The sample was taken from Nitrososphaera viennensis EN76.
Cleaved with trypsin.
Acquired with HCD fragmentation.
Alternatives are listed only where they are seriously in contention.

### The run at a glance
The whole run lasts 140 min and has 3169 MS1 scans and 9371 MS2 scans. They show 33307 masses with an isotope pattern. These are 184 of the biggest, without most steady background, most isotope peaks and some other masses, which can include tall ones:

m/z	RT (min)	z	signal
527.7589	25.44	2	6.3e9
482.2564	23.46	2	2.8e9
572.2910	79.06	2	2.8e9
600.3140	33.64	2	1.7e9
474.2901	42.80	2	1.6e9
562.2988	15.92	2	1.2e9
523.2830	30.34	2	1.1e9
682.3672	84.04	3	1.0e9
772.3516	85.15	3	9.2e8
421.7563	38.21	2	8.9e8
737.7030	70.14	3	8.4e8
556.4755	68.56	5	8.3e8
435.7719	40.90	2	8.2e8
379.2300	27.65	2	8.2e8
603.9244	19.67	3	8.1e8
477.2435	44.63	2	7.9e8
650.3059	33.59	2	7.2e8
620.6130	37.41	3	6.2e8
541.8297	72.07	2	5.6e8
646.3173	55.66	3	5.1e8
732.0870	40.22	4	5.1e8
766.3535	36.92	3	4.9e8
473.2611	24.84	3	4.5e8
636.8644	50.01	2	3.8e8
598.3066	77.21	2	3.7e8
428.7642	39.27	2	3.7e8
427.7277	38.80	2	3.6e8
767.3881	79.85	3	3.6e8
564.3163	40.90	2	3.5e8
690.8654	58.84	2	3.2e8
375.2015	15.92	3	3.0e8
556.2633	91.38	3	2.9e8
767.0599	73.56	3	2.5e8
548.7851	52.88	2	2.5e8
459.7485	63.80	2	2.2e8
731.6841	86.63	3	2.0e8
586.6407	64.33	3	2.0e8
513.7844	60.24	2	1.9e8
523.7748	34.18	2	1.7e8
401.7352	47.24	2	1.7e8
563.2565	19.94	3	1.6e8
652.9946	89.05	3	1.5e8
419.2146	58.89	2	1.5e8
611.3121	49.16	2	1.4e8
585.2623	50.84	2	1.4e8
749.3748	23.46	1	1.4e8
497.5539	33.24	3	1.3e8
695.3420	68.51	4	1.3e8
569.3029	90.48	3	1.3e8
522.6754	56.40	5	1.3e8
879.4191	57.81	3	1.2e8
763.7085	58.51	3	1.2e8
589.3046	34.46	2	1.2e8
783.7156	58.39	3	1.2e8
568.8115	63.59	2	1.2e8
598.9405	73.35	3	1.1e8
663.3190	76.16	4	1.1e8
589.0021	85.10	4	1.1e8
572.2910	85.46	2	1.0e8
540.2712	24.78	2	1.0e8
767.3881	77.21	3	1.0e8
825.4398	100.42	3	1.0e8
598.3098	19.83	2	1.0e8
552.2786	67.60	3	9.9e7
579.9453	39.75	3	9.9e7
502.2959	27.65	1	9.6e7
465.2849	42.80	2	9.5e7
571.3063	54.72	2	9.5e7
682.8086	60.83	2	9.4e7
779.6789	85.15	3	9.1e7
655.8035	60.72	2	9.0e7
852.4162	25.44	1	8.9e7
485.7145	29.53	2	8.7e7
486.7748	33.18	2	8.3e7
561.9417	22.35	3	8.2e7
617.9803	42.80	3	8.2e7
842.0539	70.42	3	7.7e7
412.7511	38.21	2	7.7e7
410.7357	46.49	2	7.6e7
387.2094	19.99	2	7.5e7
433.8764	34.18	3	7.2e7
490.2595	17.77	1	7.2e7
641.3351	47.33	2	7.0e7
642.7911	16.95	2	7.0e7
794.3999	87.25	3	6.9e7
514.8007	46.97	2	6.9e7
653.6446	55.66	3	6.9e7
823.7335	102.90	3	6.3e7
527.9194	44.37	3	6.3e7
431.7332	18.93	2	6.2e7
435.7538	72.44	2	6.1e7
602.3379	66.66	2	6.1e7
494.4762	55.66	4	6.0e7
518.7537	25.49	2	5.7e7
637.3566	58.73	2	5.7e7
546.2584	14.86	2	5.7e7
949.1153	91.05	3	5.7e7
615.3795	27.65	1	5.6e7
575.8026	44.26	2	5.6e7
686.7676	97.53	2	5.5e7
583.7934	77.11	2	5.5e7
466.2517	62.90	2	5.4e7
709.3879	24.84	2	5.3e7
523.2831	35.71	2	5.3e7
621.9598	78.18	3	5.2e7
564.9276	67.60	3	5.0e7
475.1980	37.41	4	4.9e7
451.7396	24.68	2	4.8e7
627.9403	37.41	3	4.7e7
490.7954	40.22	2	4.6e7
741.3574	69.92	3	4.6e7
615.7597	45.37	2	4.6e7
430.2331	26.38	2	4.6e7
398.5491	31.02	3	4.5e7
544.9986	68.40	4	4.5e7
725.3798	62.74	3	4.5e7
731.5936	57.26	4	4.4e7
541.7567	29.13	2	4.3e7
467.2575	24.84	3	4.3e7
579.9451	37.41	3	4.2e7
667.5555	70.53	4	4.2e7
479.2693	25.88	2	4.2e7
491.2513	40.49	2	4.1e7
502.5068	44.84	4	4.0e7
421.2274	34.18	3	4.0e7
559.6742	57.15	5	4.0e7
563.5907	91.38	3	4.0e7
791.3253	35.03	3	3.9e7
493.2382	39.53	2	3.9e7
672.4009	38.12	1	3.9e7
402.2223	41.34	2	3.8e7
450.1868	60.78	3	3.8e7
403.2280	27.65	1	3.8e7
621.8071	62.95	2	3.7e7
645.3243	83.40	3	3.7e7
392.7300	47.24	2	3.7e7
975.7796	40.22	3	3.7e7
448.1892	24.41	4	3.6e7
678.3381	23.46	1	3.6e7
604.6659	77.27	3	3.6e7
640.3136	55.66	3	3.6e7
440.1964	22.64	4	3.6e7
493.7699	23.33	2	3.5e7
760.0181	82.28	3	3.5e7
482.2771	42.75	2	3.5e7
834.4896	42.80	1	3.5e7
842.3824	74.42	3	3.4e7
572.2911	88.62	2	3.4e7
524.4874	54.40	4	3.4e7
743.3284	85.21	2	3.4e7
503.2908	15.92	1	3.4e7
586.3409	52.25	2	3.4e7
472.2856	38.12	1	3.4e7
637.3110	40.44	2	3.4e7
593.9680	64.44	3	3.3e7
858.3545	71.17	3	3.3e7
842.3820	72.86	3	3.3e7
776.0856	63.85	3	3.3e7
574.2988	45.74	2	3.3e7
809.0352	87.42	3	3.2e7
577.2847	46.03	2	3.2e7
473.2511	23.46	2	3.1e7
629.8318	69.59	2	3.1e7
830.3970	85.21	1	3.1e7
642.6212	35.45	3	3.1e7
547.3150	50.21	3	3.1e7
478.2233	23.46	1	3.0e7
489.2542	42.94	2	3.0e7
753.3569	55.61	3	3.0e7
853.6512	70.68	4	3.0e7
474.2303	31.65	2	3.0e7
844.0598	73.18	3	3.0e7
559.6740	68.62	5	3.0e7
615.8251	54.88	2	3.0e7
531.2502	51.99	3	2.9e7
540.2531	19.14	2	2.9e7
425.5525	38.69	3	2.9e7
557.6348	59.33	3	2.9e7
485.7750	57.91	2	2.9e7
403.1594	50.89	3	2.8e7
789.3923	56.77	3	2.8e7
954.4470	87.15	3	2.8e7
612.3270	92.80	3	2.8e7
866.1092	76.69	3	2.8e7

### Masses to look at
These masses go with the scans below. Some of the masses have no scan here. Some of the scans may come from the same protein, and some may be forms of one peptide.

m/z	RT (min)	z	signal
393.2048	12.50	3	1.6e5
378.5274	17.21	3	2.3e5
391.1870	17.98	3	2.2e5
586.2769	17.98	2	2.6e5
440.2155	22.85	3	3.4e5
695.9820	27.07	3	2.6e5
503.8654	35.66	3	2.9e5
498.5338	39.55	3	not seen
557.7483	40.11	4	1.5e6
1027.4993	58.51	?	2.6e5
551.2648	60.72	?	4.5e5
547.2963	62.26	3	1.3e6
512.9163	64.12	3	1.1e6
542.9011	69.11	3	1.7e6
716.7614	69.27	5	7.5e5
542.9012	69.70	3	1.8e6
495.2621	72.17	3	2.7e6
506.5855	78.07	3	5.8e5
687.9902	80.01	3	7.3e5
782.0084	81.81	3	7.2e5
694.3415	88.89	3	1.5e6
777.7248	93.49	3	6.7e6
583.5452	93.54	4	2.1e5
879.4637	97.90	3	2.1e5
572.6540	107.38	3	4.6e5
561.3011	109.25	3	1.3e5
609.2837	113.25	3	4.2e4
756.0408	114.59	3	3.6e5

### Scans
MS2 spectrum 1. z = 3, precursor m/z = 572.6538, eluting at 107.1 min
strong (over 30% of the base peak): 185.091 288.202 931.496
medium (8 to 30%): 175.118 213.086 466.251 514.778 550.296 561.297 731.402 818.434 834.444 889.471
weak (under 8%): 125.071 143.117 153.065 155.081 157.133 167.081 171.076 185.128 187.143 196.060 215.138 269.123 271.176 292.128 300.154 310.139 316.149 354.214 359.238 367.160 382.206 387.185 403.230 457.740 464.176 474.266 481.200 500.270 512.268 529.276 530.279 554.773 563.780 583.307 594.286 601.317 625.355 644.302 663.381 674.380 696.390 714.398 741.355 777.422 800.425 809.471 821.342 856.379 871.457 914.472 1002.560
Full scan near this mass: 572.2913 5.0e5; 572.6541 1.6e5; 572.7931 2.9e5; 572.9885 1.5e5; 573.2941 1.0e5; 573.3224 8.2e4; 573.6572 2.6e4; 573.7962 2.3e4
Rank 1: LTISDLAIASGLSDALR
How sure: very strong, 99%
Source protein: Uncharacterized protein (NVIE_002990, A0A060HFY2)
Peak labels:
| m/z | ion |
|---|---|
| 175.118 | y1 |
| 187.143 | a2 |
| 215.138 | b2 |
| 271.176 | y2-NH3 |
| 288.202 | y2 |
| 300.154 | int DLA |
| 316.149 | int ISD |
| 359.238 | y3 |
| 387.185 | int SDLA |
| 474.266 | y4 |
| 512.268 | b5-H2O |
| 530.279 | b5 |
| 561.297 | y5 |
| 625.355 | b6-H2O |
| 674.380 | y6 |
| 696.390 | b7-H2O |
| 714.398 | b7 |
| 731.402 | y7 |
| 800.425 | y8-H2O |
| 809.471 | b8-H2O |
| 818.434 | y8 |
| 871.457 | y9-H2O |
| 889.471 | y9 |
| 1002.560 | y10 |

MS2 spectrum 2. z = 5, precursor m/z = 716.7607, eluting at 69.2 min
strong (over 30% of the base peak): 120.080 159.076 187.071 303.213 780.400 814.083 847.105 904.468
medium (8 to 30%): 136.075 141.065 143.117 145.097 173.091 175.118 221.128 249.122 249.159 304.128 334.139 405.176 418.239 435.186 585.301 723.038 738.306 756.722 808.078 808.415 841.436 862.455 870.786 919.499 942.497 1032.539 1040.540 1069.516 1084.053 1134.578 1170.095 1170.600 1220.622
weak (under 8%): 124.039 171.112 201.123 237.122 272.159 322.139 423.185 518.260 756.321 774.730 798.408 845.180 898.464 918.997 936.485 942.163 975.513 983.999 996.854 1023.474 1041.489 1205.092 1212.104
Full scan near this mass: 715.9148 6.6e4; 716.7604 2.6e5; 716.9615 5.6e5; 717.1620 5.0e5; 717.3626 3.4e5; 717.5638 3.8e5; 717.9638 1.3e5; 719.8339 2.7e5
Rank 1: GEFTGTYITAVTATSNEIKESPLHGTQNTIN[+0.9840]KR
How sure: very strong, 98%
Source protein: Avidin (AVD, P02701, Gallus gallus), a common contaminant
Peak labels:
| m/z | ion |
|---|---|
| 120.080 | immonium F |
| 136.075 | immonium Y |
| 143.117 | int AV-CO |
| 145.097 | int TA-CO |
| 159.076 | a2 |
| 171.112 | int AV |
| 173.091 | int TA |
| 175.118 | y1 |
| 187.071 | b2 |
| 201.123 | int VT |
| 221.128 | int FT-CO |
| 249.122 | int FT |
| 272.159 | int TAV |
| 303.213 | y2 |
| 304.128 | int GTY-H2O |
| 322.139 | int GTY |
| 334.139 | b3 |
| 418.239 | y3 |
| 423.185 | int TGTY |
| 435.186 | b4 |
| 585.301 | y10 2+ |
| 723.038 | y19 3+ |
| 738.306 | b7-H2O |
| 756.321 | b7 |
| 756.722 | y20 3+ |
| 780.400 | y21 3+ |
| 798.408 | y14 2+ |
| 814.083 | y22 3+ |
| 847.105 | y23 3+ |
| 862.455 | y15 2+ |
| 870.786 | y24 3+ |
| 904.468 | y25 3+ |
| 918.997 | y16 2+ |
| 919.499 | y16 2+ isotope |
| 942.163 | y26 3+ |
| 942.497 | y26 3+ isotope |
| 975.513 | y8 |
| 1023.474 | b10-H2O |
| 1032.539 | y9 |
| 1040.540 | y18 2+ |
| 1041.489 | b10 |
| 1084.053 | y19 2+ |
| 1134.578 | y20 2+ |
| 1170.095 | y21 2+ |
| 1170.600 | y21 2+ isotope |
| 1212.104 | y22-NH3 2+ |
| 1220.622 | y22 2+ |

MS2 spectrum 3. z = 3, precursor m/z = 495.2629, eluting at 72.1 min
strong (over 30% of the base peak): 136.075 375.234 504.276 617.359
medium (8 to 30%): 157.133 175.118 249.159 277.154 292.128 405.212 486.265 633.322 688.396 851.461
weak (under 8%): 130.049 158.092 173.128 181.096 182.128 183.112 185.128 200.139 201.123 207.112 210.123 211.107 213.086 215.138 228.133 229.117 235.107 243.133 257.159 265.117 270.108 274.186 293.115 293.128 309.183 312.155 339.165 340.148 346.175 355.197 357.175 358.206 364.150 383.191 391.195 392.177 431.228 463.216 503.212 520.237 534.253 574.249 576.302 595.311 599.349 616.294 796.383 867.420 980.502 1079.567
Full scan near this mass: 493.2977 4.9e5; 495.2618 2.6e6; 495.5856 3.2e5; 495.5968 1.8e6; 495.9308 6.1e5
Rank 1: LYQVEYAIETVR
How sure: very strong, 99%
Source protein: Proteasome subunit alpha (psmA1, A0A060HMB0)
Peak labels:
| m/z | ion |
|---|---|
| 136.075 | immonium Y |
| 157.133 | int AI-CO |
| 158.092 | y1-NH3 |
| 173.128 | int TV-CO |
| 175.118 | y1 |
| 183.112 | int TV-H2O |
| 185.128 | int AI |
| 200.139 | int QV-CO |
| 201.123 | int TV |
| 207.112 | int YA-CO |
| 211.107 | int VE-H2O |
| 215.138 | int IE-CO |
| 228.133 | int QV |
| 229.117 | int VE |
| 235.107 | int YA |
| 243.133 | int IE |
| 249.159 | a2 |
| 257.159 | y2-NH3 |
| 274.186 | y2 |
| 277.154 | b2 |
| 292.128 | int YQ |
| 309.183 | y5 2+ |
| 339.165 | int QVE-H2O |
| 357.175 | int QVE |
| 358.206 | y3-NH3 |
| 364.150 | int EYA |
| 375.234 | y3 |
| 391.195 | int YQV |
| 405.212 | b3 |
| 463.216 | int VEYA |
| 486.265 | b4-H2O |
| 504.276 | b4 |
| 520.237 | int YQVE |
| 595.311 | y10-H2O 2+ |
| 599.349 | y5-H2O |
| 616.294 | b5-NH3 |
| 617.359 | y5 |
| 633.322 | b5 |
| 688.396 | y6 |
| 796.383 | b6 |
| 851.461 | y7 |
| 867.420 | b7 |
| 980.502 | b8 |
| 1079.567 | y9 |

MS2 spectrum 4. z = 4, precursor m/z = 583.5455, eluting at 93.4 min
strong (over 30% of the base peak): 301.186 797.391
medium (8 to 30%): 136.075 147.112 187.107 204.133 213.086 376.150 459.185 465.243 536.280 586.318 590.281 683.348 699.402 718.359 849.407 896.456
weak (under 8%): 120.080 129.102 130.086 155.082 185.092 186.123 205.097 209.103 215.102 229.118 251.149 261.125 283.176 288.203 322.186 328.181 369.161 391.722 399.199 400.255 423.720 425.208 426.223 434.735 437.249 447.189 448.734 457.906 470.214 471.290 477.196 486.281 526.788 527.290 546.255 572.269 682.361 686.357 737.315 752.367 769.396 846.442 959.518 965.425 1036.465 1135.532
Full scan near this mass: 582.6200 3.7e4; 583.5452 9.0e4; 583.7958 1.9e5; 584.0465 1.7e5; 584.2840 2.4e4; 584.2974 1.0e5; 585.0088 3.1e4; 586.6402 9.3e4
Rank 1: DVIHAFNVPDYTLM[+15.9949]LDAVPGK
How sure: very strong, 99%
Source protein: Putative heme-copper oxidase subunit II (coxB, A0A060HPG5)
Peak labels:
| m/z | ion |
|---|---|
| 120.080 | immonium F |
| 129.102 | y1-H2O |
| 130.086 | y1-NH3 |
| 136.075 | immonium Y |
| 147.112 | y1 |
| 155.082 | int PG |
| 185.092 | int PD-CO |
| 186.123 | y2-H2O |
| 187.107 | a2 |
| 204.133 | y2 |
| 209.103 | int HA |
| 213.086 | int PD |
| 215.102 | b2 |
| 229.118 | int LD |
| 251.149 | int IH |
| 261.125 | int LM[+15.9949] |
| 283.176 | y3-H2O |
| 301.186 | y3 |
| 322.186 | int IHA |
| 328.181 | b3 |
| 376.150 | int PDY |
| 391.722 | y8-CH4SO 2+ |
| 399.199 | b7 2+ |
| 400.255 | y4 |
| 423.720 | y8 2+ |
| 437.249 | a4 |
| 447.189 | int M[+15.9949]LDA |
| 448.734 | b8 2+ |
| 465.243 | b4 |
| 470.214 | int HAFN |
| 471.290 | y5 |
| 477.196 | int PDYT |
| 536.280 | b5 |
| 546.255 | b10-NH3 2+ |
| 586.318 | y6 |
| 590.281 | int PDYTL |
| 683.348 | b6 |
| 686.357 | y13-CH4SO 2+ |
| 699.402 | y7 |
| 718.359 | y13 2+ |
| 737.315 | int PDYTLM[+15.9949] |
| 769.396 | a7 |
| 797.391 | b7 |
| 846.442 | y8 |
| 896.456 | b8 |
| 959.518 | y9 |

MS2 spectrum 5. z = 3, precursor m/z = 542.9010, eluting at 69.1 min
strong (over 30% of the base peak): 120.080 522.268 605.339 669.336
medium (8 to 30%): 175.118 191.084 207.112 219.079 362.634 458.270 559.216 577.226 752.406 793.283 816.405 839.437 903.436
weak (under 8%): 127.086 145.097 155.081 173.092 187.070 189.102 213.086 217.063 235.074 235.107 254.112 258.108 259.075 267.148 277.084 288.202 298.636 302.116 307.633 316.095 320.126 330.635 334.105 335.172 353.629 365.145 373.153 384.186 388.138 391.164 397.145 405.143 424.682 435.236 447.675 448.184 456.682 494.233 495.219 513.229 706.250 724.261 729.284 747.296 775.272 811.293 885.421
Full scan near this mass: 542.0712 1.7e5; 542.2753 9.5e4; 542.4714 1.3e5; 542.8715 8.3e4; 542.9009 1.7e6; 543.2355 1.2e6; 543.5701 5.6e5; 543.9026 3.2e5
Rank 1: M[+31.9898]ATAGEMSFFSM[+15.9949]LR
How sure: strong, 85%
Source protein: 50S ribosomal protein L10e (rpl10e, A0A060HGS7)
Peak labels:
| m/z | ion |
|---|---|
| 120.080 | immonium F |
| 145.097 | int AT-CO |
| 155.081 | int AT-H2O |
| 173.092 | int AT |
| 175.118 | y1 |
| 187.070 | int GE |
| 191.084 | int MS-CO |
| 207.112 | int SF-CO |
| 217.063 | b2-H2O |
| 219.079 | int MS |
| 235.074 | b2 |
| 235.107 | int SF |
| 258.108 | int AGE |
| 288.202 | y2 |
| 335.172 | y5 2+ |
| 405.143 | int GEMS |
| 435.236 | y3 |
| 458.270 | y4-CH4SO |
| 522.268 | y4 |
| 605.339 | y5-CH4SO |
| 669.336 | y5 |
| 706.250 | b7-H2O |
| 724.261 | b7 |
| 752.406 | y6-CH4SO |
| 793.283 | b8-H2O |
| 811.293 | b8 |
| 816.405 | y6 |
| 839.437 | y7-CH4SO |
| 885.421 | y7-H2O |
| 903.436 | y7 |

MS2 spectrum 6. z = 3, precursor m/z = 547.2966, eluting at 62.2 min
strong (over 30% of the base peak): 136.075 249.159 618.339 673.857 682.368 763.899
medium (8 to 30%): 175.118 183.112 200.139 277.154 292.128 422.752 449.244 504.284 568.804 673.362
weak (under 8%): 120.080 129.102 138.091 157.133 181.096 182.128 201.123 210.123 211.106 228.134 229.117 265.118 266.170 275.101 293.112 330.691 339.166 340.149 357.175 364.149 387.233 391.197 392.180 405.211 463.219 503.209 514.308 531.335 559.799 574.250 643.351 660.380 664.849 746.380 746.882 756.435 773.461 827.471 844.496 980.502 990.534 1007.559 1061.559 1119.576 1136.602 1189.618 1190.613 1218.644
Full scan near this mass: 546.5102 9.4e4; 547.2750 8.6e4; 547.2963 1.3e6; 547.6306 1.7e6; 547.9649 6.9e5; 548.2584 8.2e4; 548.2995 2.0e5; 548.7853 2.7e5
Relative to scan 3, this peptide measures about 156.10 Da heavier. Recurring here: that scan's b2, b3, b4, b8 and y1. Moved by the same mass, divided by the ion's charge: scan 3's y3 to 531.335 (y4 here), y5 to 773.461 (y6 here), y5 2+ to 387.233 (y6 2+ here), y6 to 844.496 (y7 here), y7 to 1007.559 (y8 here).
Rank 1: LYQVEYAIETVRR
How sure: very strong, 99%
Source protein: Proteasome subunit alpha (psmA1, A0A060HMB0)
Peak labels:
| m/z | ion |
|---|---|
| 136.075 | immonium Y |
| 175.118 | y1 |
| 183.112 | int TV-H2O |
| 200.139 | int QV-CO |
| 201.123 | int TV |
| 211.106 | int VE-H2O |
| 228.134 | int QV |
| 229.117 | int VE |
| 249.159 | a2 |
| 265.118 | int EY-CO |
| 266.170 | y4 2+ |
| 275.101 | int EY-H2O |
| 277.154 | b2 |
| 292.128 | int YQ |
| 293.112 | int EY |
| 330.691 | y5 2+ |
| 339.166 | int QVE-H2O |
| 357.175 | int QVE |
| 364.149 | int EYA |
| 387.233 | y6 2+ |
| 391.197 | int YQV |
| 392.180 | int VEY |
| 405.211 | b3 |
| 422.752 | y7 2+ |
| 463.219 | int VEYA |
| 504.284 | b4 |
| 514.308 | y4-NH3 |
| 531.335 | y4 |
| 559.799 | y9-H2O 2+ |
| 568.804 | y9 2+ |
| 618.339 | y10 2+ |
| 643.351 | y5-NH3 |
| 660.380 | y5 |
| 673.362 | y11-H2O 2+ |
| 673.857 | y11-NH3 2+ |
| 682.368 | y11 2+ |
| 756.435 | y6-NH3 |
| 763.899 | y12 2+ |
| 773.461 | y6 |
| 827.471 | y7-NH3 |
| 844.496 | y7 |
| 980.502 | b8 |
| 990.534 | y8-NH3 |
| 1007.559 | y8 |
| 1119.576 | y9-NH3 |
| 1136.602 | y9 |
| 1218.644 | y10-NH3 |

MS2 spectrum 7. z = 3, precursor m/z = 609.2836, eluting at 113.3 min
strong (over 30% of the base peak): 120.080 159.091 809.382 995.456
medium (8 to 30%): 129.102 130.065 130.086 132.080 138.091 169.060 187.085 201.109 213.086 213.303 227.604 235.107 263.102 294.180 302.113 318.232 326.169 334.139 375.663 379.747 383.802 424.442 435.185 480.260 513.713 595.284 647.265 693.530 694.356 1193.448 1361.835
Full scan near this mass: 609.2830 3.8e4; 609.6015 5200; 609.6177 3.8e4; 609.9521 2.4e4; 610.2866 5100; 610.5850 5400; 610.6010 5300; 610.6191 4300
Rank 1: FDATPDIAWDVDWFK
How sure: very strong, 99%
Source protein: Protoheme IX farnesyltransferase (ctaB-1, A0A060HMV6)
Peak labels:
| m/z | ion |
|---|---|
| 120.080 | immonium F |
| 129.102 | y1-H2O |
| 130.086 | y1-NH3 |
| 159.091 | immonium W |
| 213.086 | int PD |
| 235.107 | a2 |
| 263.102 | b2 |
| 294.180 | y2 |
| 302.113 | int WD |
| 326.169 | int PDI |
| 334.139 | b3 |
| 435.185 | b4 |
| 480.260 | y3 |
| 595.284 | y4 |
| 647.265 | b6 |
| 694.356 | y5 |
| 809.382 | y6 |
| 995.456 | y7 |

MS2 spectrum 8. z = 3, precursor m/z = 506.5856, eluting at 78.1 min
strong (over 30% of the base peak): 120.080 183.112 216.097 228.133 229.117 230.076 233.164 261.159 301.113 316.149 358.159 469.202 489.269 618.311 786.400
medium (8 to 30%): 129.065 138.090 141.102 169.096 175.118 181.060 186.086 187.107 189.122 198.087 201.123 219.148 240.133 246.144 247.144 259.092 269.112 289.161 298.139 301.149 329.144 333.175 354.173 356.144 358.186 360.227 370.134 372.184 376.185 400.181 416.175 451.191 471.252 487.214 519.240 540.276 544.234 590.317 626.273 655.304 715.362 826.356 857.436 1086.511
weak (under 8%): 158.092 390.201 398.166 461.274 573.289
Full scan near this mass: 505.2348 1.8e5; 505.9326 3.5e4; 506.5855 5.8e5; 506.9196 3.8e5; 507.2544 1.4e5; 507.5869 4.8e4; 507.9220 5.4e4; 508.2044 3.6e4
Rank 1: LFVEEPAAGGDVSQV
How sure: very strong, 99%
Source protein: Putative heme-copper oxidase subunit II (coxB, A0A060HPG5)
Peak labels:
| m/z | ion |
|---|---|
| 120.080 | immonium F |
| 129.065 | int AG |
| 141.102 | int PA-CO |
| 169.096 | int PA |
| 186.086 | int AGG |
| 187.107 | int VS |
| 198.087 | int SQ-H2O |
| 216.097 | int SQ |
| 219.148 | int FV-CO |
| 228.133 | y2-H2O |
| 229.117 | y2-NH3 |
| 230.076 | int GGD |
| 233.164 | a2 |
| 240.133 | int PAA |
| 246.144 | y2 |
| 247.144 | int FV |
| 259.092 | int EE |
| 261.159 | b2 |
| 298.139 | int EPA |
| 301.113 | int AGGD |
| 316.149 | y3-NH3 |
| 329.144 | int GGDV |
| 333.175 | y3 |
| 354.173 | int PAAGG |
| 356.144 | int EEP |
| 358.159 | int VEE |
| 360.227 | b3 |
| 376.185 | int FVE |
| 461.274 | a4 |
| 469.202 | int PAAGGD |
| 489.269 | b4 |
| 590.317 | a5 |
| 618.311 | b5 |
| 715.362 | b6 |
| 786.400 | b7 |
| 857.436 | b8 |
| 1086.511 | b11 |

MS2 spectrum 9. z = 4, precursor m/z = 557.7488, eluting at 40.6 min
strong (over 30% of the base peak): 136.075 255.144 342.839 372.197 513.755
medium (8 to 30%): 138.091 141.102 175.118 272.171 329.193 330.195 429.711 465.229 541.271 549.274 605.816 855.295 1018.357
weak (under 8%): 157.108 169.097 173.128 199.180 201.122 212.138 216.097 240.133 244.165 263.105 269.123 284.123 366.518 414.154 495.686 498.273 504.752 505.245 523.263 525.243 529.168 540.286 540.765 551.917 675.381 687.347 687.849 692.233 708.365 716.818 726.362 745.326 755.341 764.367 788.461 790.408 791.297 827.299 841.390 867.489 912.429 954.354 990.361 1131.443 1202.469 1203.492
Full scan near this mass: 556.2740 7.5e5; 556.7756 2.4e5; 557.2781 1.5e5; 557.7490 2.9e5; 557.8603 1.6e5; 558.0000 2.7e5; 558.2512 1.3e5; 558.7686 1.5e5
Rank 1: M[+15.9949]EDHYYYLAPADGGNSRPR
How sure: very strong, 99%
Source protein: Putative glycosyltransferase family 2 (NVIE_011320, A0A060HIL1)
Peak labels:
| m/z | ion |
|---|---|
| 136.075 | immonium Y |
| 141.102 | int AP-CO |
| 157.108 | y1-H2O |
| 169.097 | int AP |
| 175.118 | y1 |
| 240.133 | int APA |
| 255.144 | y2-NH3 |
| 272.171 | y2 |
| 284.123 | int PAD |
| 342.839 | y10 3+ |
| 366.518 | y11 3+ |
| 372.197 | y7 2+ |
| 429.711 | y8 2+ |
| 465.229 | y9 2+ |
| 498.273 | y4-NH3 |
| 504.752 | y10-H2O 2+ |
| 505.245 | y10-NH3 2+ |
| 513.755 | y10 2+ |
| 529.168 | b4 |
| 540.765 | y11-NH3 2+ |
| 549.274 | y11 2+ |
| 605.816 | y12 2+ |
| 687.347 | y13 2+ |
| 687.849 | y13 2+ isotope |
| 692.233 | b5 |
| 726.362 | y7-NH3 |
| 791.297 | b6-CH4SO |
| 827.299 | a6 |
| 841.390 | y8-NH3 |
| 855.295 | b6 |
| 912.429 | y9-NH3 |
| 954.354 | b7-CH4SO |
| 990.361 | a7 |
| 1018.357 | b7 |
| 1131.443 | b8 |
| 1202.469 | b9 |

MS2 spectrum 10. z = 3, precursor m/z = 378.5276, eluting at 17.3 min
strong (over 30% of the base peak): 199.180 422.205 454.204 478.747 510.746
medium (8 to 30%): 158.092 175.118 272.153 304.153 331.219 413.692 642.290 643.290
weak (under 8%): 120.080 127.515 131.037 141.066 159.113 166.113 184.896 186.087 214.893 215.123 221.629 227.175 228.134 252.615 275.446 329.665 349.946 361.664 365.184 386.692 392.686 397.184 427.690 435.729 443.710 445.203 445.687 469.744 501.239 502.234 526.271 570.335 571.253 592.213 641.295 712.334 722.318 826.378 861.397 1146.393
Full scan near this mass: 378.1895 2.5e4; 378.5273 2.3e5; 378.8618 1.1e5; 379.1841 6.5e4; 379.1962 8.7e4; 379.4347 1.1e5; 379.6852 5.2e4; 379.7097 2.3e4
Rank 1: ILNADM[+15.9949]ERR
How sure: very strong, 99%
Source protein: Copper resistance protein CopD (NVIE_013130, A0A060HJ45)
Peak labels:
| m/z | ion |
|---|---|
| 158.092 | y1-NH3 |
| 166.113 | y2 2+ |
| 175.118 | y1 |
| 186.087 | int NA |
| 199.180 | a2 |
| 221.629 | y3-H2O 2+ |
| 227.175 | b2 |
| 228.134 | int LN |
| 272.153 | y4-CH4SO 2+ |
| 304.153 | y4 2+ |
| 329.665 | y5-CH4SO 2+ |
| 331.219 | y2 |
| 361.664 | y5 2+ |
| 365.184 | y6-CH4SO 2+ |
| 397.184 | y6 2+ |
| 422.205 | y7-CH4SO 2+ |
| 445.203 | y7-H2O 2+ |
| 445.687 | y7-NH3 2+ |
| 454.204 | y7 2+ |
| 478.747 | y8-CH4SO 2+ |
| 502.234 | y8-NH3 2+ |
| 510.746 | y8 2+ |
| 722.318 | y5 |

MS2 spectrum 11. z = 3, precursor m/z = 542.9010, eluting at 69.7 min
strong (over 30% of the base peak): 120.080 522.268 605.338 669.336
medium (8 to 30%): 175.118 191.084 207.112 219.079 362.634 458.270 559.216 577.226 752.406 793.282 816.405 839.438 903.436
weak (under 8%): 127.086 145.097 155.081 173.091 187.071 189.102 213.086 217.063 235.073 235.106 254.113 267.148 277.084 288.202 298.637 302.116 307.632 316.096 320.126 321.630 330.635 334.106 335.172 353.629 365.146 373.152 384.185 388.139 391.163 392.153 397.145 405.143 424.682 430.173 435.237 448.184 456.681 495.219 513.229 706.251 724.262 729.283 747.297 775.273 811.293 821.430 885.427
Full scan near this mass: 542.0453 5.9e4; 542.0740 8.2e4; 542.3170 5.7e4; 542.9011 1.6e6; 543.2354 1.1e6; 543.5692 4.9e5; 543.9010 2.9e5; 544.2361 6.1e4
The same precursor as scan 5. The peaks in common include scan 5's y1, y2, y3, y4, y5, y5 2+, y6 and y7.
Rank 1: M[+31.9898]ATAGEMSFFSM[+15.9949]LR
How sure: moderate, 80%
Runners-up: MATAGEM[+31.9898]SFFSM[+15.9949]LR, very weak, 5%
The peaks do not settle the modification site.
Source protein: 50S ribosomal protein L10e (rpl10e, A0A060HGS7)
Peak labels under the best match:
| m/z | ion |
|---|---|
| 120.080 | immonium F |
| 145.097 | int AT-CO |
| 155.081 | int AT-H2O |
| 173.091 | int AT |
| 175.118 | y1 |
| 187.071 | int GE |
| 191.084 | int MS-CO |
| 207.112 | int SF-CO |
| 217.063 | b2-H2O |
| 219.079 | int MS |
| 235.073 | b2 |
| 235.106 | int SF |
| 288.202 | y2 |
| 335.172 | y5 2+ |
| 405.143 | int GEMS |
| 435.237 | y3 |
| 458.270 | y4-CH4SO |
| 522.268 | y4 |
| 605.338 | y5-CH4SO |
| 669.336 | y5 |
| 706.251 | b7-H2O |
| 724.262 | b7 |
| 752.406 | y6-CH4SO |
| 793.282 | b8-H2O |
| 811.293 | b8 |
| 816.405 | y6 |
| 839.438 | y7-CH4SO |
| 885.427 | y7-H2O |
| 903.436 | y7 |

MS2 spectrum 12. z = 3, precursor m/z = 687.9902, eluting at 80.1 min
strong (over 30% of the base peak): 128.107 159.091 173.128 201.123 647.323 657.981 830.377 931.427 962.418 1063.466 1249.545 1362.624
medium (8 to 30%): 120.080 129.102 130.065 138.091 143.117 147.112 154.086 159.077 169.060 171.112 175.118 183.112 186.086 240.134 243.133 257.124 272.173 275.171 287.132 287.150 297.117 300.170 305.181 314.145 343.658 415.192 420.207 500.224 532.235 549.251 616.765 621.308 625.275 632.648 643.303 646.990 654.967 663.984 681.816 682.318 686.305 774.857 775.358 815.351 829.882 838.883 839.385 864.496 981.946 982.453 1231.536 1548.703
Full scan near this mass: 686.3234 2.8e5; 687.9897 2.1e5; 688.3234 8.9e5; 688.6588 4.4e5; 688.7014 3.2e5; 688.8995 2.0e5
Rank 1: VTGQQWLWTFEHEDGTK
How sure: very strong, 99%
Source protein: Putative heme-copper oxidase subunit II (coxB, A0A060HPG5)
Peak labels:
| m/z | ion |
|---|---|
| 120.080 | immonium F |
| 129.102 | y1-H2O |
| 147.112 | y1 |
| 159.077 | int TG |
| 159.091 | immonium W |
| 173.128 | a2 |
| 183.112 | b2-H2O |
| 186.086 | int GQ |
| 201.123 | b2 |
| 240.134 | b3-H2O |
| 257.124 | int QQ |
| 272.173 | int WL-CO |
| 287.132 | int TGQ |
| 300.170 | int WL |
| 305.181 | y3 |
| 314.145 | int GQQ |
| 343.658 | y6 2+ |
| 415.192 | int TGQQ |
| 420.207 | y4 |
| 500.224 | int GQQW |
| 532.235 | y9 2+ |
| 549.251 | y5 |
| 616.765 | y10-NH3 2+ |
| 625.275 | y10 2+ |
| 654.967 | y16 3+ |
| 681.816 | y11 2+ |
| 682.318 | parent-NH3 3+ |
| 686.305 | y6 |
| 774.857 | y12 2+ |
| 775.358 | y12 2+ isotope |
| 815.351 | y7 |
| 829.882 | y13-H2O 2+ |
| 830.377 | y13-NH3 2+ |
| 838.883 | y13 2+ |
| 839.385 | y13 2+ isotope |
| 931.427 | y15 2+ |
| 962.418 | y8 |
| 981.946 | y16 2+ |
| 982.453 | y16 2+ isotope |
| 1063.466 | y9 |
| 1231.536 | y10-H2O |
| 1249.545 | y10 |
| 1362.624 | y11 |
| 1548.703 | y12 |

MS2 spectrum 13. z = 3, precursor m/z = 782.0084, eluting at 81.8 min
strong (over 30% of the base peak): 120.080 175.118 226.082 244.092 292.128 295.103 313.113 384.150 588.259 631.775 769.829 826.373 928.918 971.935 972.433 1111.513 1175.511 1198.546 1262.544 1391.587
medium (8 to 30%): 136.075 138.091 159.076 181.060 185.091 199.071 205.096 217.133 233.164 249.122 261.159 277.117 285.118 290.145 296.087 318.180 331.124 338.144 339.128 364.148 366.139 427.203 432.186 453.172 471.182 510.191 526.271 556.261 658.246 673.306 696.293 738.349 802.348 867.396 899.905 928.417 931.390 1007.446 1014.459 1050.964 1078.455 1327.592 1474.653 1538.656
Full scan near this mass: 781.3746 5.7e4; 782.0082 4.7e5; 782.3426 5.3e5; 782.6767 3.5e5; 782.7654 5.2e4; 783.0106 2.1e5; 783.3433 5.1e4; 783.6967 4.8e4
Rank 1: ENSASGFLFESPFEEM[+15.9949]VHDR
How sure: very strong, 99%
Source protein: Putative superfamily I DNA and RNA helicase (NVIE_009130, A0A060HHV4)
Peak labels:
| m/z | ion |
|---|---|
| 120.080 | immonium F |
| 159.076 | int SA |
| 175.118 | y1 |
| 185.091 | int SP |
| 205.096 | int GF |
| 226.082 | b2-H2O |
| 233.164 | int FL-CO |
| 244.092 | b2 |
| 249.122 | int FE-CO |
| 261.159 | int FL |
| 277.117 | int FE |
| 290.145 | y2 |
| 292.128 | int SGF |
| 313.113 | b3-H2O |
| 318.180 | int GFL |
| 331.124 | b3 |
| 364.148 | int FES |
| 384.150 | b4-H2O |
| 427.203 | y3 |
| 471.182 | b5-H2O |
| 526.271 | y4 |
| 556.261 | y9-CH4SO 2+ |
| 588.259 | y9 2+ |
| 631.775 | y10 2+ |
| 673.306 | y5 |
| 696.293 | y11 2+ |
| 738.349 | y6-CH4SO |
| 769.829 | y12 2+ |
| 802.348 | y6 |
| 826.373 | y13 2+ |
| 867.396 | y7-CH4SO |
| 899.905 | y14 2+ |
| 928.417 | y15 2+ |
| 928.918 | y15 2+ isotope |
| 931.390 | y7 |
| 971.935 | y16 2+ |
| 972.433 | y16 2+ isotope |
| 1007.446 | y17 2+ |
| 1014.459 | y8-CH4SO |
| 1050.964 | y18 2+ |
| 1078.455 | y8 |
| 1111.513 | y9-CH4SO |
| 1175.511 | y9 |
| 1198.546 | y10-CH4SO |
| 1262.544 | y10 |
| 1327.592 | y11-CH4SO |
| 1391.587 | y11 |
| 1474.653 | y12-CH4SO |
| 1538.656 | y12 |

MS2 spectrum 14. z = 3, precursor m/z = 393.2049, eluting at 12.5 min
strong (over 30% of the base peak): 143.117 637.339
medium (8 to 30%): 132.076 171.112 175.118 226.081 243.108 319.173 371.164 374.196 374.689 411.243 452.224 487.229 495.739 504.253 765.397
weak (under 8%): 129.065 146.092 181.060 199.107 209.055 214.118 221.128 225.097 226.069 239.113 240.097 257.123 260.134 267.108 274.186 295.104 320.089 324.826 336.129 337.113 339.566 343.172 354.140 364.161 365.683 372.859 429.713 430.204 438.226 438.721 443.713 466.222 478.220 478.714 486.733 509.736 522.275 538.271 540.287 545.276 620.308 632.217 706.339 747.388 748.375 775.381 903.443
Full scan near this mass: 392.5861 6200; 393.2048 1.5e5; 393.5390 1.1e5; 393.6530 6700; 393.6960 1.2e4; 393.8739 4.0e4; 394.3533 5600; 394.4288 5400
Rank 1: AVNQQPEHVR
How sure: very strong, 99%
Source protein: Threonine--tRNA ligase (thrS, A0A060HL75)
Peak labels:
| m/z | ion |
|---|---|
| 143.117 | a2 |
| 171.112 | b2 |
| 175.118 | y1 |
| 214.118 | int VN |
| 239.113 | int EH-CO |
| 243.108 | int NQ |
| 257.123 | int QQ |
| 267.108 | int EH |
| 274.186 | y2 |
| 319.173 | y5 2+ |
| 364.161 | int PEH |
| 371.164 | int NQQ |
| 374.196 | y6-H2O 2+ |
| 374.689 | y6-NH3 2+ |
| 411.243 | y3 |
| 438.226 | y7-H2O 2+ |
| 438.721 | y7-NH3 2+ |
| 443.713 | b8-H2O 2+ |
| 495.739 | y8-NH3 2+ |
| 504.253 | y8 2+ |
| 522.275 | y4-H2O |
| 540.287 | y4 |
| 545.276 | y9-NH3 2+ |
| 620.308 | b6-H2O |
| 637.339 | y5 |
| 747.388 | y6-H2O |
| 748.375 | y6-NH3 |
| 765.397 | y6 |

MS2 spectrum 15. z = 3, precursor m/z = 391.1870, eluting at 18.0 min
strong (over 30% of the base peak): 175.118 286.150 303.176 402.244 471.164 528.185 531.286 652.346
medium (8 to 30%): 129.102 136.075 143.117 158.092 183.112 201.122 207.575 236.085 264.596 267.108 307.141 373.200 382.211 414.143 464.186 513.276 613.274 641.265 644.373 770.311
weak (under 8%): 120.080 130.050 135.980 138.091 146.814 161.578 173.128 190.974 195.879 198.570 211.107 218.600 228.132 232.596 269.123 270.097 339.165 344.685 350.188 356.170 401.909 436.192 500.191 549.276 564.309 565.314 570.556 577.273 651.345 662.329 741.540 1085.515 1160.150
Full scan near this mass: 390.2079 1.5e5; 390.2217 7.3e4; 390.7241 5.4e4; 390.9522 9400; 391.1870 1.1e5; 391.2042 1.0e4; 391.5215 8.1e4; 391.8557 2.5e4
Rank 1: HEM[+15.9949]GGIEVQR
How sure: very strong, 99%
Source protein: Putative glycogen debranching enzyme (NVIE_006100, A0A060HGW7)
Peak labels:
| m/z | ion |
|---|---|
| 158.092 | y1-NH3 |
| 175.118 | y1 |
| 198.570 | b3-H2O 2+ |
| 207.575 | b3 2+ |
| 228.132 | int VQ |
| 236.085 | b4 2+ |
| 264.596 | b5 2+ |
| 267.108 | b2 |
| 286.150 | y2-NH3 |
| 303.176 | y2 |
| 402.244 | y3 |
| 414.143 | b3 |
| 464.186 | b5-CH4SO |
| 471.164 | b4 |
| 500.191 | a5 |
| 513.276 | y4-H2O |
| 528.185 | b5 |
| 531.286 | y4 |
| 577.273 | b6-CH4SO |
| 613.274 | a6 |
| 641.265 | b6 |
| 644.373 | y5 |
| 770.311 | b7 |

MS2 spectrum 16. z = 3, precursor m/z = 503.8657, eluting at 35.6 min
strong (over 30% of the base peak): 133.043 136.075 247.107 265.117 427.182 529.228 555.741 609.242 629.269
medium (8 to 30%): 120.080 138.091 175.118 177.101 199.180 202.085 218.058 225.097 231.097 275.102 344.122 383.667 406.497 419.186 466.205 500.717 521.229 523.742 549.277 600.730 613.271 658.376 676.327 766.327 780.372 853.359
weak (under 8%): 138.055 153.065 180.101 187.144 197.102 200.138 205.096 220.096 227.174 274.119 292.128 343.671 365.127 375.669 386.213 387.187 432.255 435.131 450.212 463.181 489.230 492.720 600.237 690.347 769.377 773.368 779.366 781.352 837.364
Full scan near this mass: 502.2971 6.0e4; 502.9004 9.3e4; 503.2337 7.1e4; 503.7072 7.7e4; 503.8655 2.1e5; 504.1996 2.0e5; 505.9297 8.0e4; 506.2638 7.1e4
Rank 1: EYC[+57.0215]GFSHYQM[+31.9898]R
How sure: strong, 90%
Source protein: Putative heme-copper oxidase subunit II (coxB, A0A060HPG5)
Peak labels:
| m/z | ion |
|---|---|
| 120.080 | immonium F |
| 133.043 | immonium C(cam) |
| 136.075 | immonium Y |
| 175.118 | y1 |
| 177.101 | int GF-CO |
| 197.102 | int SH-CO |
| 205.096 | int GF |
| 218.058 | int C[+57.0215]G |
| 225.097 | int SH |
| 265.117 | a2 |
| 275.102 | b2-H2O |
| 292.128 | int YQ |
| 365.127 | int C[+57.0215]GF |
| 383.667 | y5 2+ |
| 406.497 | y9 3+ |
| 427.182 | y6 2+ |
| 435.131 | b3-H2O |
| 466.205 | y3 |
| 500.717 | y7 2+ |
| 529.228 | y8 2+ |
| 600.237 | y9-H2O 2+ |
| 600.730 | y9-NH3 2+ |
| 609.242 | y9 2+ |
| 629.269 | y4 |
| 766.327 | y5 |
| 853.359 | y6 |

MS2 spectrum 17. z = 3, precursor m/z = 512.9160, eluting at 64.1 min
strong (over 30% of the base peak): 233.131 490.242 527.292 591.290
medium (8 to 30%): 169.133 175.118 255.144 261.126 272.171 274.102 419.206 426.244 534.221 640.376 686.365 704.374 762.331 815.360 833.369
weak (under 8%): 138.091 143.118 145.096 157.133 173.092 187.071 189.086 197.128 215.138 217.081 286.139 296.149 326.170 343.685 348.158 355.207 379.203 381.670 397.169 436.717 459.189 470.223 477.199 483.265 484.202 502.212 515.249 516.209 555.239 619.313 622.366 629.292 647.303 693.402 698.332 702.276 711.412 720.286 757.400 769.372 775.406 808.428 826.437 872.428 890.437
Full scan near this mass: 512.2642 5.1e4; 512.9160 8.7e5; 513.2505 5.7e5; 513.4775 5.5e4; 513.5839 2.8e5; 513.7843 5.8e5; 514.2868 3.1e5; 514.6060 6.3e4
Rank 1: M[+15.9949]LSEGLDALTAM[+15.9949]PR
How sure: very strong, 99%
Source protein: Putative glycosyltransferase family 2 (NVIE_011320, A0A060HIL1)
Peak labels:
| m/z | ion |
|---|---|
| 145.096 | int TA-CO |
| 173.092 | int TA |
| 175.118 | y1 |
| 187.071 | int EG |
| 189.086 | int SE-CO |
| 197.128 | b2-CH4SO |
| 215.138 | int LT |
| 217.081 | int SE |
| 233.131 | a2 |
| 255.144 | y2-NH3 |
| 261.126 | b2 |
| 272.171 | y2 |
| 274.102 | int SEG |
| 286.139 | int GLD |
| 296.149 | y5 2+ |
| 343.685 | y6-H2O 2+ |
| 348.158 | b3 |
| 355.207 | y3-CH4SO |
| 379.203 | y7-H2O 2+ |
| 419.206 | y3 |
| 426.244 | y4-CH4SO |
| 436.717 | y8-H2O 2+ |
| 459.189 | b4-H2O |
| 470.223 | b5-CH4SO |
| 477.199 | b4 |
| 490.242 | y4 |
| 516.209 | b5-H2O |
| 527.292 | y5-CH4SO |
| 534.221 | b5 |
| 591.290 | y5 |
| 619.313 | a6 |
| 629.292 | b6-H2O |
| 640.376 | y6-CH4SO |
| 647.303 | b6 |
| 686.365 | y6-H2O |
| 698.332 | b7-CH4SO |
| 704.374 | y6 |
| 711.412 | y7-CH4SO |
| 757.400 | y7-H2O |
| 762.331 | b7 |
| 769.372 | b8-CH4SO |
| 775.406 | y7 |
| 815.360 | b8-H2O |
| 826.437 | y8-CH4SO |
| 833.369 | b8 |
| 872.428 | y8-H2O |
| 890.437 | y8 |

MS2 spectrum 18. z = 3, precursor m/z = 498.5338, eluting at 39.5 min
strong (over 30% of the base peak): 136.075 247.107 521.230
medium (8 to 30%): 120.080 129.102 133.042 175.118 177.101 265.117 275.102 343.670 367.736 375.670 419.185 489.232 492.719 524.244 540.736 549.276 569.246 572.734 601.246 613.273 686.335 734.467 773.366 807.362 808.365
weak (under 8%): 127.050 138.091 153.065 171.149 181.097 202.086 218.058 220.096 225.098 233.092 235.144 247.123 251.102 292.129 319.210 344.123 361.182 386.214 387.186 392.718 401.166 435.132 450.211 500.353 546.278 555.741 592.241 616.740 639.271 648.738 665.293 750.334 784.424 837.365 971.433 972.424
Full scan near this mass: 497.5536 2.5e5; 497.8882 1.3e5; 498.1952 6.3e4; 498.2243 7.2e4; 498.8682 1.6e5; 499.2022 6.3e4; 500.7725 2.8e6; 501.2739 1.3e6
Compared with scan 16, this peptide measures about 16.00 Da lighter. The peaks in common include that scan's y1. Shifted by that mass, divided by the ion's charge: that scan's y3 to 450.211, y4 to 613.273, y5 to 750.334, y5 2+ to 375.670, y6 to 837.365.
Rank 1: EYC[+57.0215]GFSHYQM[+15.9949]R
How sure: very strong, 99%
Source protein: Putative heme-copper oxidase subunit II (coxB, A0A060HPG5)
Peak labels:
| m/z | ion |
|---|---|
| 120.080 | immonium F |
| 133.042 | immonium C(cam) |
| 136.075 | immonium Y |
| 153.065 | y2-NH3 2+ |
| 175.118 | y1 |
| 218.058 | int C[+57.0215]G |
| 225.098 | int SH |
| 265.117 | a2 |
| 275.102 | b2-H2O |
| 292.129 | int YQ |
| 343.670 | y5-CH4SO 2+ |
| 375.670 | y5 2+ |
| 386.214 | y3-CH4SO |
| 387.186 | y6-CH4SO 2+ |
| 401.166 | y9 3+ |
| 419.185 | y6 2+ |
| 435.132 | b3-H2O |
| 450.211 | y3 |
| 489.232 | y8-CH4SO 2+ |
| 492.719 | y7 2+ |
| 521.230 | y8 2+ |
| 549.276 | y4-CH4SO |
| 569.246 | y9-CH4SO 2+ |
| 592.241 | y9-H2O 2+ |
| 601.246 | y9 2+ |
| 613.273 | y4 |
| 686.335 | y5-CH4SO |
| 750.334 | y5 |
| 773.366 | y6-CH4SO |
| 837.365 | y6 |
Likely co-fragmented peptide: YNDKYPADYADR (3+, m/z 497.55): y3 361.182, y4 524.244, y5 639.271, y7 807.362

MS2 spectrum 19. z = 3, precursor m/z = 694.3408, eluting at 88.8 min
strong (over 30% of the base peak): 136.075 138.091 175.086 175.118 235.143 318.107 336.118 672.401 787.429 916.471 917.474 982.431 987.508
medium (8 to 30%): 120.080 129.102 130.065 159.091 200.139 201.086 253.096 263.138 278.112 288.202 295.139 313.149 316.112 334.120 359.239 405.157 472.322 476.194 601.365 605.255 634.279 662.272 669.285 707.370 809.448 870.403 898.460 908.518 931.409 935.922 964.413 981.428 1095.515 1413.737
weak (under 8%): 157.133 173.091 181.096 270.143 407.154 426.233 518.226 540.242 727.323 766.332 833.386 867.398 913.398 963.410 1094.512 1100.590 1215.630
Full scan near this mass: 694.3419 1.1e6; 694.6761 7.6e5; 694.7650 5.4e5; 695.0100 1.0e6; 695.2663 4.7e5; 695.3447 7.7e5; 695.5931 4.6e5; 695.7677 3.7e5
Rank 1: YVGGYEPTNLAEDAELAIR
How sure: very strong, 99%
Source protein: Glycosyl transferase family 2 (NVIE_018130, A0A060HSD4)
Peak labels:
| m/z | ion |
|---|---|
| 136.075 | immonium Y |
| 173.091 | int AE-CO |
| 175.118 | y1 |
| 201.086 | int AE |
| 235.143 | a2 |
| 263.138 | b2 |
| 278.112 | int GGY |
| 288.202 | y2 |
| 295.139 | int PTN-H2O |
| 313.149 | int PTN |
| 316.112 | int AED |
| 359.239 | y3 |
| 407.154 | int GGYE |
| 426.233 | int PTNL |
| 472.322 | y4 |
| 540.242 | b5 |
| 601.365 | y5 |
| 669.285 | b6 |
| 672.401 | y6 |
| 766.332 | b7 |
| 787.429 | y7 |
| 898.460 | y8-H2O |
| 916.471 | y8 |
| 917.474 | y8 isotope |
| 963.410 | b9-H2O |
| 981.428 | b9 |
| 987.508 | y9 |
| 1094.512 | b10 |
| 1100.590 | y10 |

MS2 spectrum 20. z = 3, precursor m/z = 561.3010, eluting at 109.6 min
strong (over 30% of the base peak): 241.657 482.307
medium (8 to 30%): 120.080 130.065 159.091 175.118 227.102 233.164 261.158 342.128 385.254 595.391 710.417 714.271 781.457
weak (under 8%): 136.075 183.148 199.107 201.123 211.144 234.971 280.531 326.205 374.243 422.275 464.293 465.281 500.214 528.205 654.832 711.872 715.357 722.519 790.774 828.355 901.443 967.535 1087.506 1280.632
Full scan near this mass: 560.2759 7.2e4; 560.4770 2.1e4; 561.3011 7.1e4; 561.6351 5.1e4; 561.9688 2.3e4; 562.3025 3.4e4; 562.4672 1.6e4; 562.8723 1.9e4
Rank 1: FLLPEDWADIPPLR
How sure: very strong, 99%
Source protein: NADH-quinone oxidoreductase subunit C (nuoC, A0A060HQG4)
Peak labels:
| m/z | ion |
|---|---|
| 120.080 | immonium F |
| 159.091 | immonium W |
| 175.118 | y1 |
| 183.148 | int LP-CO |
| 199.107 | int PE-CO |
| 211.144 | int LP |
| 227.102 | int PE |
| 233.164 | a2 |
| 241.657 | y4 2+ |
| 261.158 | b2 |
| 342.128 | int PED |
| 374.243 | b3 |
| 385.254 | y3 |
| 464.293 | y4-H2O |
| 465.281 | y4-NH3 |
| 482.307 | y4 |
| 528.205 | int PEDW |
| 595.391 | y5 |
| 654.832 | y11 2+ |
| 710.417 | y6 |
| 714.271 | int PEDWAD |
| 715.357 | b6 |
| 781.457 | y7 |
| 901.443 | b7 |
| 967.535 | y8 |
| 1087.506 | b9 |

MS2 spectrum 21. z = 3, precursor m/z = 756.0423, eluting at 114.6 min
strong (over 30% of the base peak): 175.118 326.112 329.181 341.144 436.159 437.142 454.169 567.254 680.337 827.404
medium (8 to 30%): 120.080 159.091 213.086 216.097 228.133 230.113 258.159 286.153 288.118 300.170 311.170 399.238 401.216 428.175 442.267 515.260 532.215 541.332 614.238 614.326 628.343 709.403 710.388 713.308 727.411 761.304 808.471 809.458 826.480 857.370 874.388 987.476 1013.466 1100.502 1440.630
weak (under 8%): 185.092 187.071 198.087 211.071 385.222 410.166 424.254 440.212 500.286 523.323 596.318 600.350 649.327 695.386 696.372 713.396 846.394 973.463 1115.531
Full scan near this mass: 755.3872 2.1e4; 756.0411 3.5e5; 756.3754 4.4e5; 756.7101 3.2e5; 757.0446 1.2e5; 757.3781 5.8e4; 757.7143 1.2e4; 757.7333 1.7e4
Rank 1: INTLWVVPDQSGEFLIQC[+47.9847]R
How sure: strong, 90%
Source protein: Putative heme-copper oxidase subunit II (coxB, A0A060HPG5)
Peak labels:
| m/z | ion |
|---|---|
| 120.080 | immonium F |
| 159.091 | immonium W |
| 175.118 | y1 |
| 185.092 | int PD-CO |
| 187.071 | int GE |
| 198.087 | int NT-H2O |
| 213.086 | int PD |
| 216.097 | int NT |
| 228.133 | b2 |
| 258.159 | int WV-CO |
| 286.153 | int WV |
| 300.170 | int LW |
| 311.170 | b3-H2O |
| 326.112 | y2 |
| 329.181 | b3 |
| 341.144 | int PDQ |
| 385.222 | int WVV |
| 399.238 | int LWV |
| 401.216 | int TLW |
| 424.254 | b4-H2O |
| 428.175 | int PDQS |
| 436.159 | y3-H2O |
| 437.142 | y3-NH3 |
| 440.212 | int VPDQ |
| 442.267 | b4 |
| 454.169 | y3 |
| 500.286 | int TLWV |
| 515.260 | int NTLW |
| 567.254 | y4 |
| 600.350 | a5 |
| 614.238 | int PDQSGE |
| 628.343 | b5 |
| 680.337 | y5 |
| 709.403 | b6-H2O |
| 710.388 | b6-NH3 |
| 727.411 | b6 |
| 808.471 | b7-H2O |
| 809.458 | b7-NH3 |
| 826.480 | b7 |
| 827.404 | y6 |
| 1013.466 | y8 |
| 1100.502 | y9 |
| 1440.630 | y12 |

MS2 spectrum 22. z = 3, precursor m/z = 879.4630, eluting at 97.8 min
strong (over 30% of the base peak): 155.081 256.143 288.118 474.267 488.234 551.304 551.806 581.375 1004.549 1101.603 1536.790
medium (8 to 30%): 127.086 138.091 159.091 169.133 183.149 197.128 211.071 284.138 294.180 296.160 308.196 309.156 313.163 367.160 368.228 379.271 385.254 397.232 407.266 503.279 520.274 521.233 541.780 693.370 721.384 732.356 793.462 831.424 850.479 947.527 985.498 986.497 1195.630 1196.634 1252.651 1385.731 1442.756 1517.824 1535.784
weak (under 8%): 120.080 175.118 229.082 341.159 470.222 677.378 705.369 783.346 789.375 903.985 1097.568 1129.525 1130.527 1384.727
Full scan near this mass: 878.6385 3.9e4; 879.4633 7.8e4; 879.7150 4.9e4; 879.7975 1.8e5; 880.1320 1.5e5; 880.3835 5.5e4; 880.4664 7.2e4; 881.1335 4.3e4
Rank 1: VPPIPDPDPGPIGPWPGPGPDPVPIR
How sure: very strong, 99%
Source protein: Uncharacterized protein (NVIE_026590, A0A060HNA2)
Peak labels:
| m/z | ion |
|---|---|
| 127.086 | int PG-CO |
| 155.081 | int PG |
| 159.091 | immonium W |
| 169.133 | a2 |
| 175.118 | y1 |
| 197.128 | b2 |
| 256.143 | int PW-CO |
| 284.138 | int PW |
| 294.180 | b3 |
| 308.196 | int PPI |
| 309.156 | int PGPG |
| 341.159 | int GPW |
| 367.160 | int PDPG |
| 368.228 | y3-NH3 |
| 379.271 | a4 |
| 385.254 | y3 |
| 397.232 | y7 2+ |
| 407.266 | b4 |
| 474.267 | y9 2+ |
| 520.274 | int PPIPD |
| 521.233 | int PGPGPD |
| 551.304 | y11 2+ |
| 551.806 | y11 2+ isotope |
| 581.375 | y5 |
| 721.384 | y14 2+ |
| 793.462 | y7 |
| 831.424 | b8 |
| 850.479 | y8 |
| 947.527 | y9 |
| 985.498 | b10 |
| 986.497 | b10 isotope |
| 1004.549 | y10 |
| 1101.603 | y11 |
| 1195.630 | b12 |
| 1196.634 | b12 isotope |
| 1252.651 | b13 |
| 1384.727 | y13 |
| 1385.731 | y13 isotope |
| 1535.784 | b15 |

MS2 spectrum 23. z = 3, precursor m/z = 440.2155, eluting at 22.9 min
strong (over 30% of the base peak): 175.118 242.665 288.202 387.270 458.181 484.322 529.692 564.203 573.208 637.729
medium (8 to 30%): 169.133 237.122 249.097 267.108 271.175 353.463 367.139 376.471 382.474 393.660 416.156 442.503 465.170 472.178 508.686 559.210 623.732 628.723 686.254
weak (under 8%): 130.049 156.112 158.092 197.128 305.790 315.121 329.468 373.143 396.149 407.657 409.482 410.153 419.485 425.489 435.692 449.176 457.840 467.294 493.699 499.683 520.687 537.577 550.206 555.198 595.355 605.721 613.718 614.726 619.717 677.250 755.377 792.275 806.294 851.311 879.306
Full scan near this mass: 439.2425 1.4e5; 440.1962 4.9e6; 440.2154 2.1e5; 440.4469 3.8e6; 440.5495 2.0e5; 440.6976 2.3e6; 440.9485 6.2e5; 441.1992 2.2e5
Rank 1: TYEAVGTHEGVR
How sure: weak, 60%
Source protein: Putative glycosyltransferase family 2 (NVIE_011320, A0A060HIL1), if the peptide is right
Peak labels:
| m/z | ion |
|---|---|
| 158.092 | y1-NH3 |
| 175.118 | y1 |
| 237.122 | a2 |
| 755.377 | y7 |

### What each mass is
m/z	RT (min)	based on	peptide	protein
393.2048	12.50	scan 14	AVNQQPEHVR	thrS
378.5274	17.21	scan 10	ILNADM[+15.9949]ERR	Copper resistance protein CopD (A0A060HJ45)
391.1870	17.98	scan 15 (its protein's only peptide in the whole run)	HEM[+15.9949]GGIEVQR	Putative glycogen debranching enzyme (A0A060HGW7) (rests on one peptide)
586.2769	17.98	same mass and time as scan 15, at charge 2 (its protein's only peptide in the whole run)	HEM[+15.9949]GGIEVQR	Putative glycogen debranching enzyme (A0A060HGW7) (rests on one peptide)
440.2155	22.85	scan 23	TYEAVGTHEGVR (uncertain)	Putative glycosyltransferase family 2 (A0A060HIL1), if the peptide is right
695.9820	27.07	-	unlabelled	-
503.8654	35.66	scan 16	EYC[+57.0215]GFSHYQM[+31.9898]R	coxB
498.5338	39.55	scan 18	EYC[+57.0215]GFSHYQM[+15.9949]R	coxB
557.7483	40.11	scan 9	M[+15.9949]EDHYYYLAPADGGNSRPR	Putative glycosyltransferase family 2 (A0A060HIL1)
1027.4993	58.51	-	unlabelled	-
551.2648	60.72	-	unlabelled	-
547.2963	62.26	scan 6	LYQVEYAIETVRR	psmA1
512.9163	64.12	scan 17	M[+15.9949]LSEGLDALTAM[+15.9949]PR	Putative glycosyltransferase family 2 (A0A060HIL1)
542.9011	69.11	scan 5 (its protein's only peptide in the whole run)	M[+31.9898]ATAGEMSFFSM[+15.9949]LR	rpl10e (rests on one peptide)
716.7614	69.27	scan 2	GEFTGTYITAVTATSNEIKESPLHGTQNTIN[+0.9840]KR	AVD of Gallus gallus, a contaminant
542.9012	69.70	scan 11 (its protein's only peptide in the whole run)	M[+31.9898]ATAGEMSFFSM[+15.9949]LR (site uncertain)	rpl10e (rests on one peptide)
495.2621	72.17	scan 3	LYQVEYAIETVR	psmA1
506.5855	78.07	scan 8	LFVEEPAAGGDVSQV	coxB
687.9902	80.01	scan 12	VTGQQWLWTFEHEDGTK	coxB
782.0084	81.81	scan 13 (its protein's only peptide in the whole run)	ENSASGFLFESPFEEM[+15.9949]VHDR	Putative superfamily I DNA and RNA helicase (A0A060HHV4) (rests on one peptide)
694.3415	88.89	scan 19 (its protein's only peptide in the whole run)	YVGGYEPTNLAEDAELAIR	Glycosyl transferase family 2 (A0A060HSD4) (rests on one peptide)
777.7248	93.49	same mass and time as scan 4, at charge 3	DVIHAFNVPDYTLM[+15.9949]LDAVPGK	coxB
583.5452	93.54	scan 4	DVIHAFNVPDYTLM[+15.9949]LDAVPGK	coxB
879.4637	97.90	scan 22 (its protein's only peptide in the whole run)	VPPIPDPDPGPIGPWPGPGPDPVPIR	Uncharacterized protein (A0A060HNA2) (rests on one peptide)
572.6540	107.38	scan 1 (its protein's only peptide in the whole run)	LTISDLAIASGLSDALR	Uncharacterized protein (A0A060HFY2) (rests on one peptide)
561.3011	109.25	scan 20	FLLPEDWADIPPLR	nuoC
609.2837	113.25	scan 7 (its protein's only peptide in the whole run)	FDATPDIAWDVDWFK	ctaB-1 (rests on one peptide)
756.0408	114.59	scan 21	INTLWVVPDQSGEFLIQC[+47.9847]R	coxB

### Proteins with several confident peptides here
- Scans 3 and 6: 2 peptides of Proteasome subunit alpha (psmA1, A0A060HMB0). These scans cover residues 21-33 of its 245 residues.
- Scans 4, 8, 12, 16, 18 and 21: 5 peptides of Putative heme-copper oxidase subunit II (coxB, A0A060HPG5). These scans cover residues 44-60, 81-131 and 134-148 of its 163 residues.
- Scans 9 and 17: 2 peptides of Putative glycosyltransferase family 2 (NVIE_011320, A0A060HIL1). These scans cover residues 45-63 and 171-184 of its 419 residues. Scan 23 may belong here too.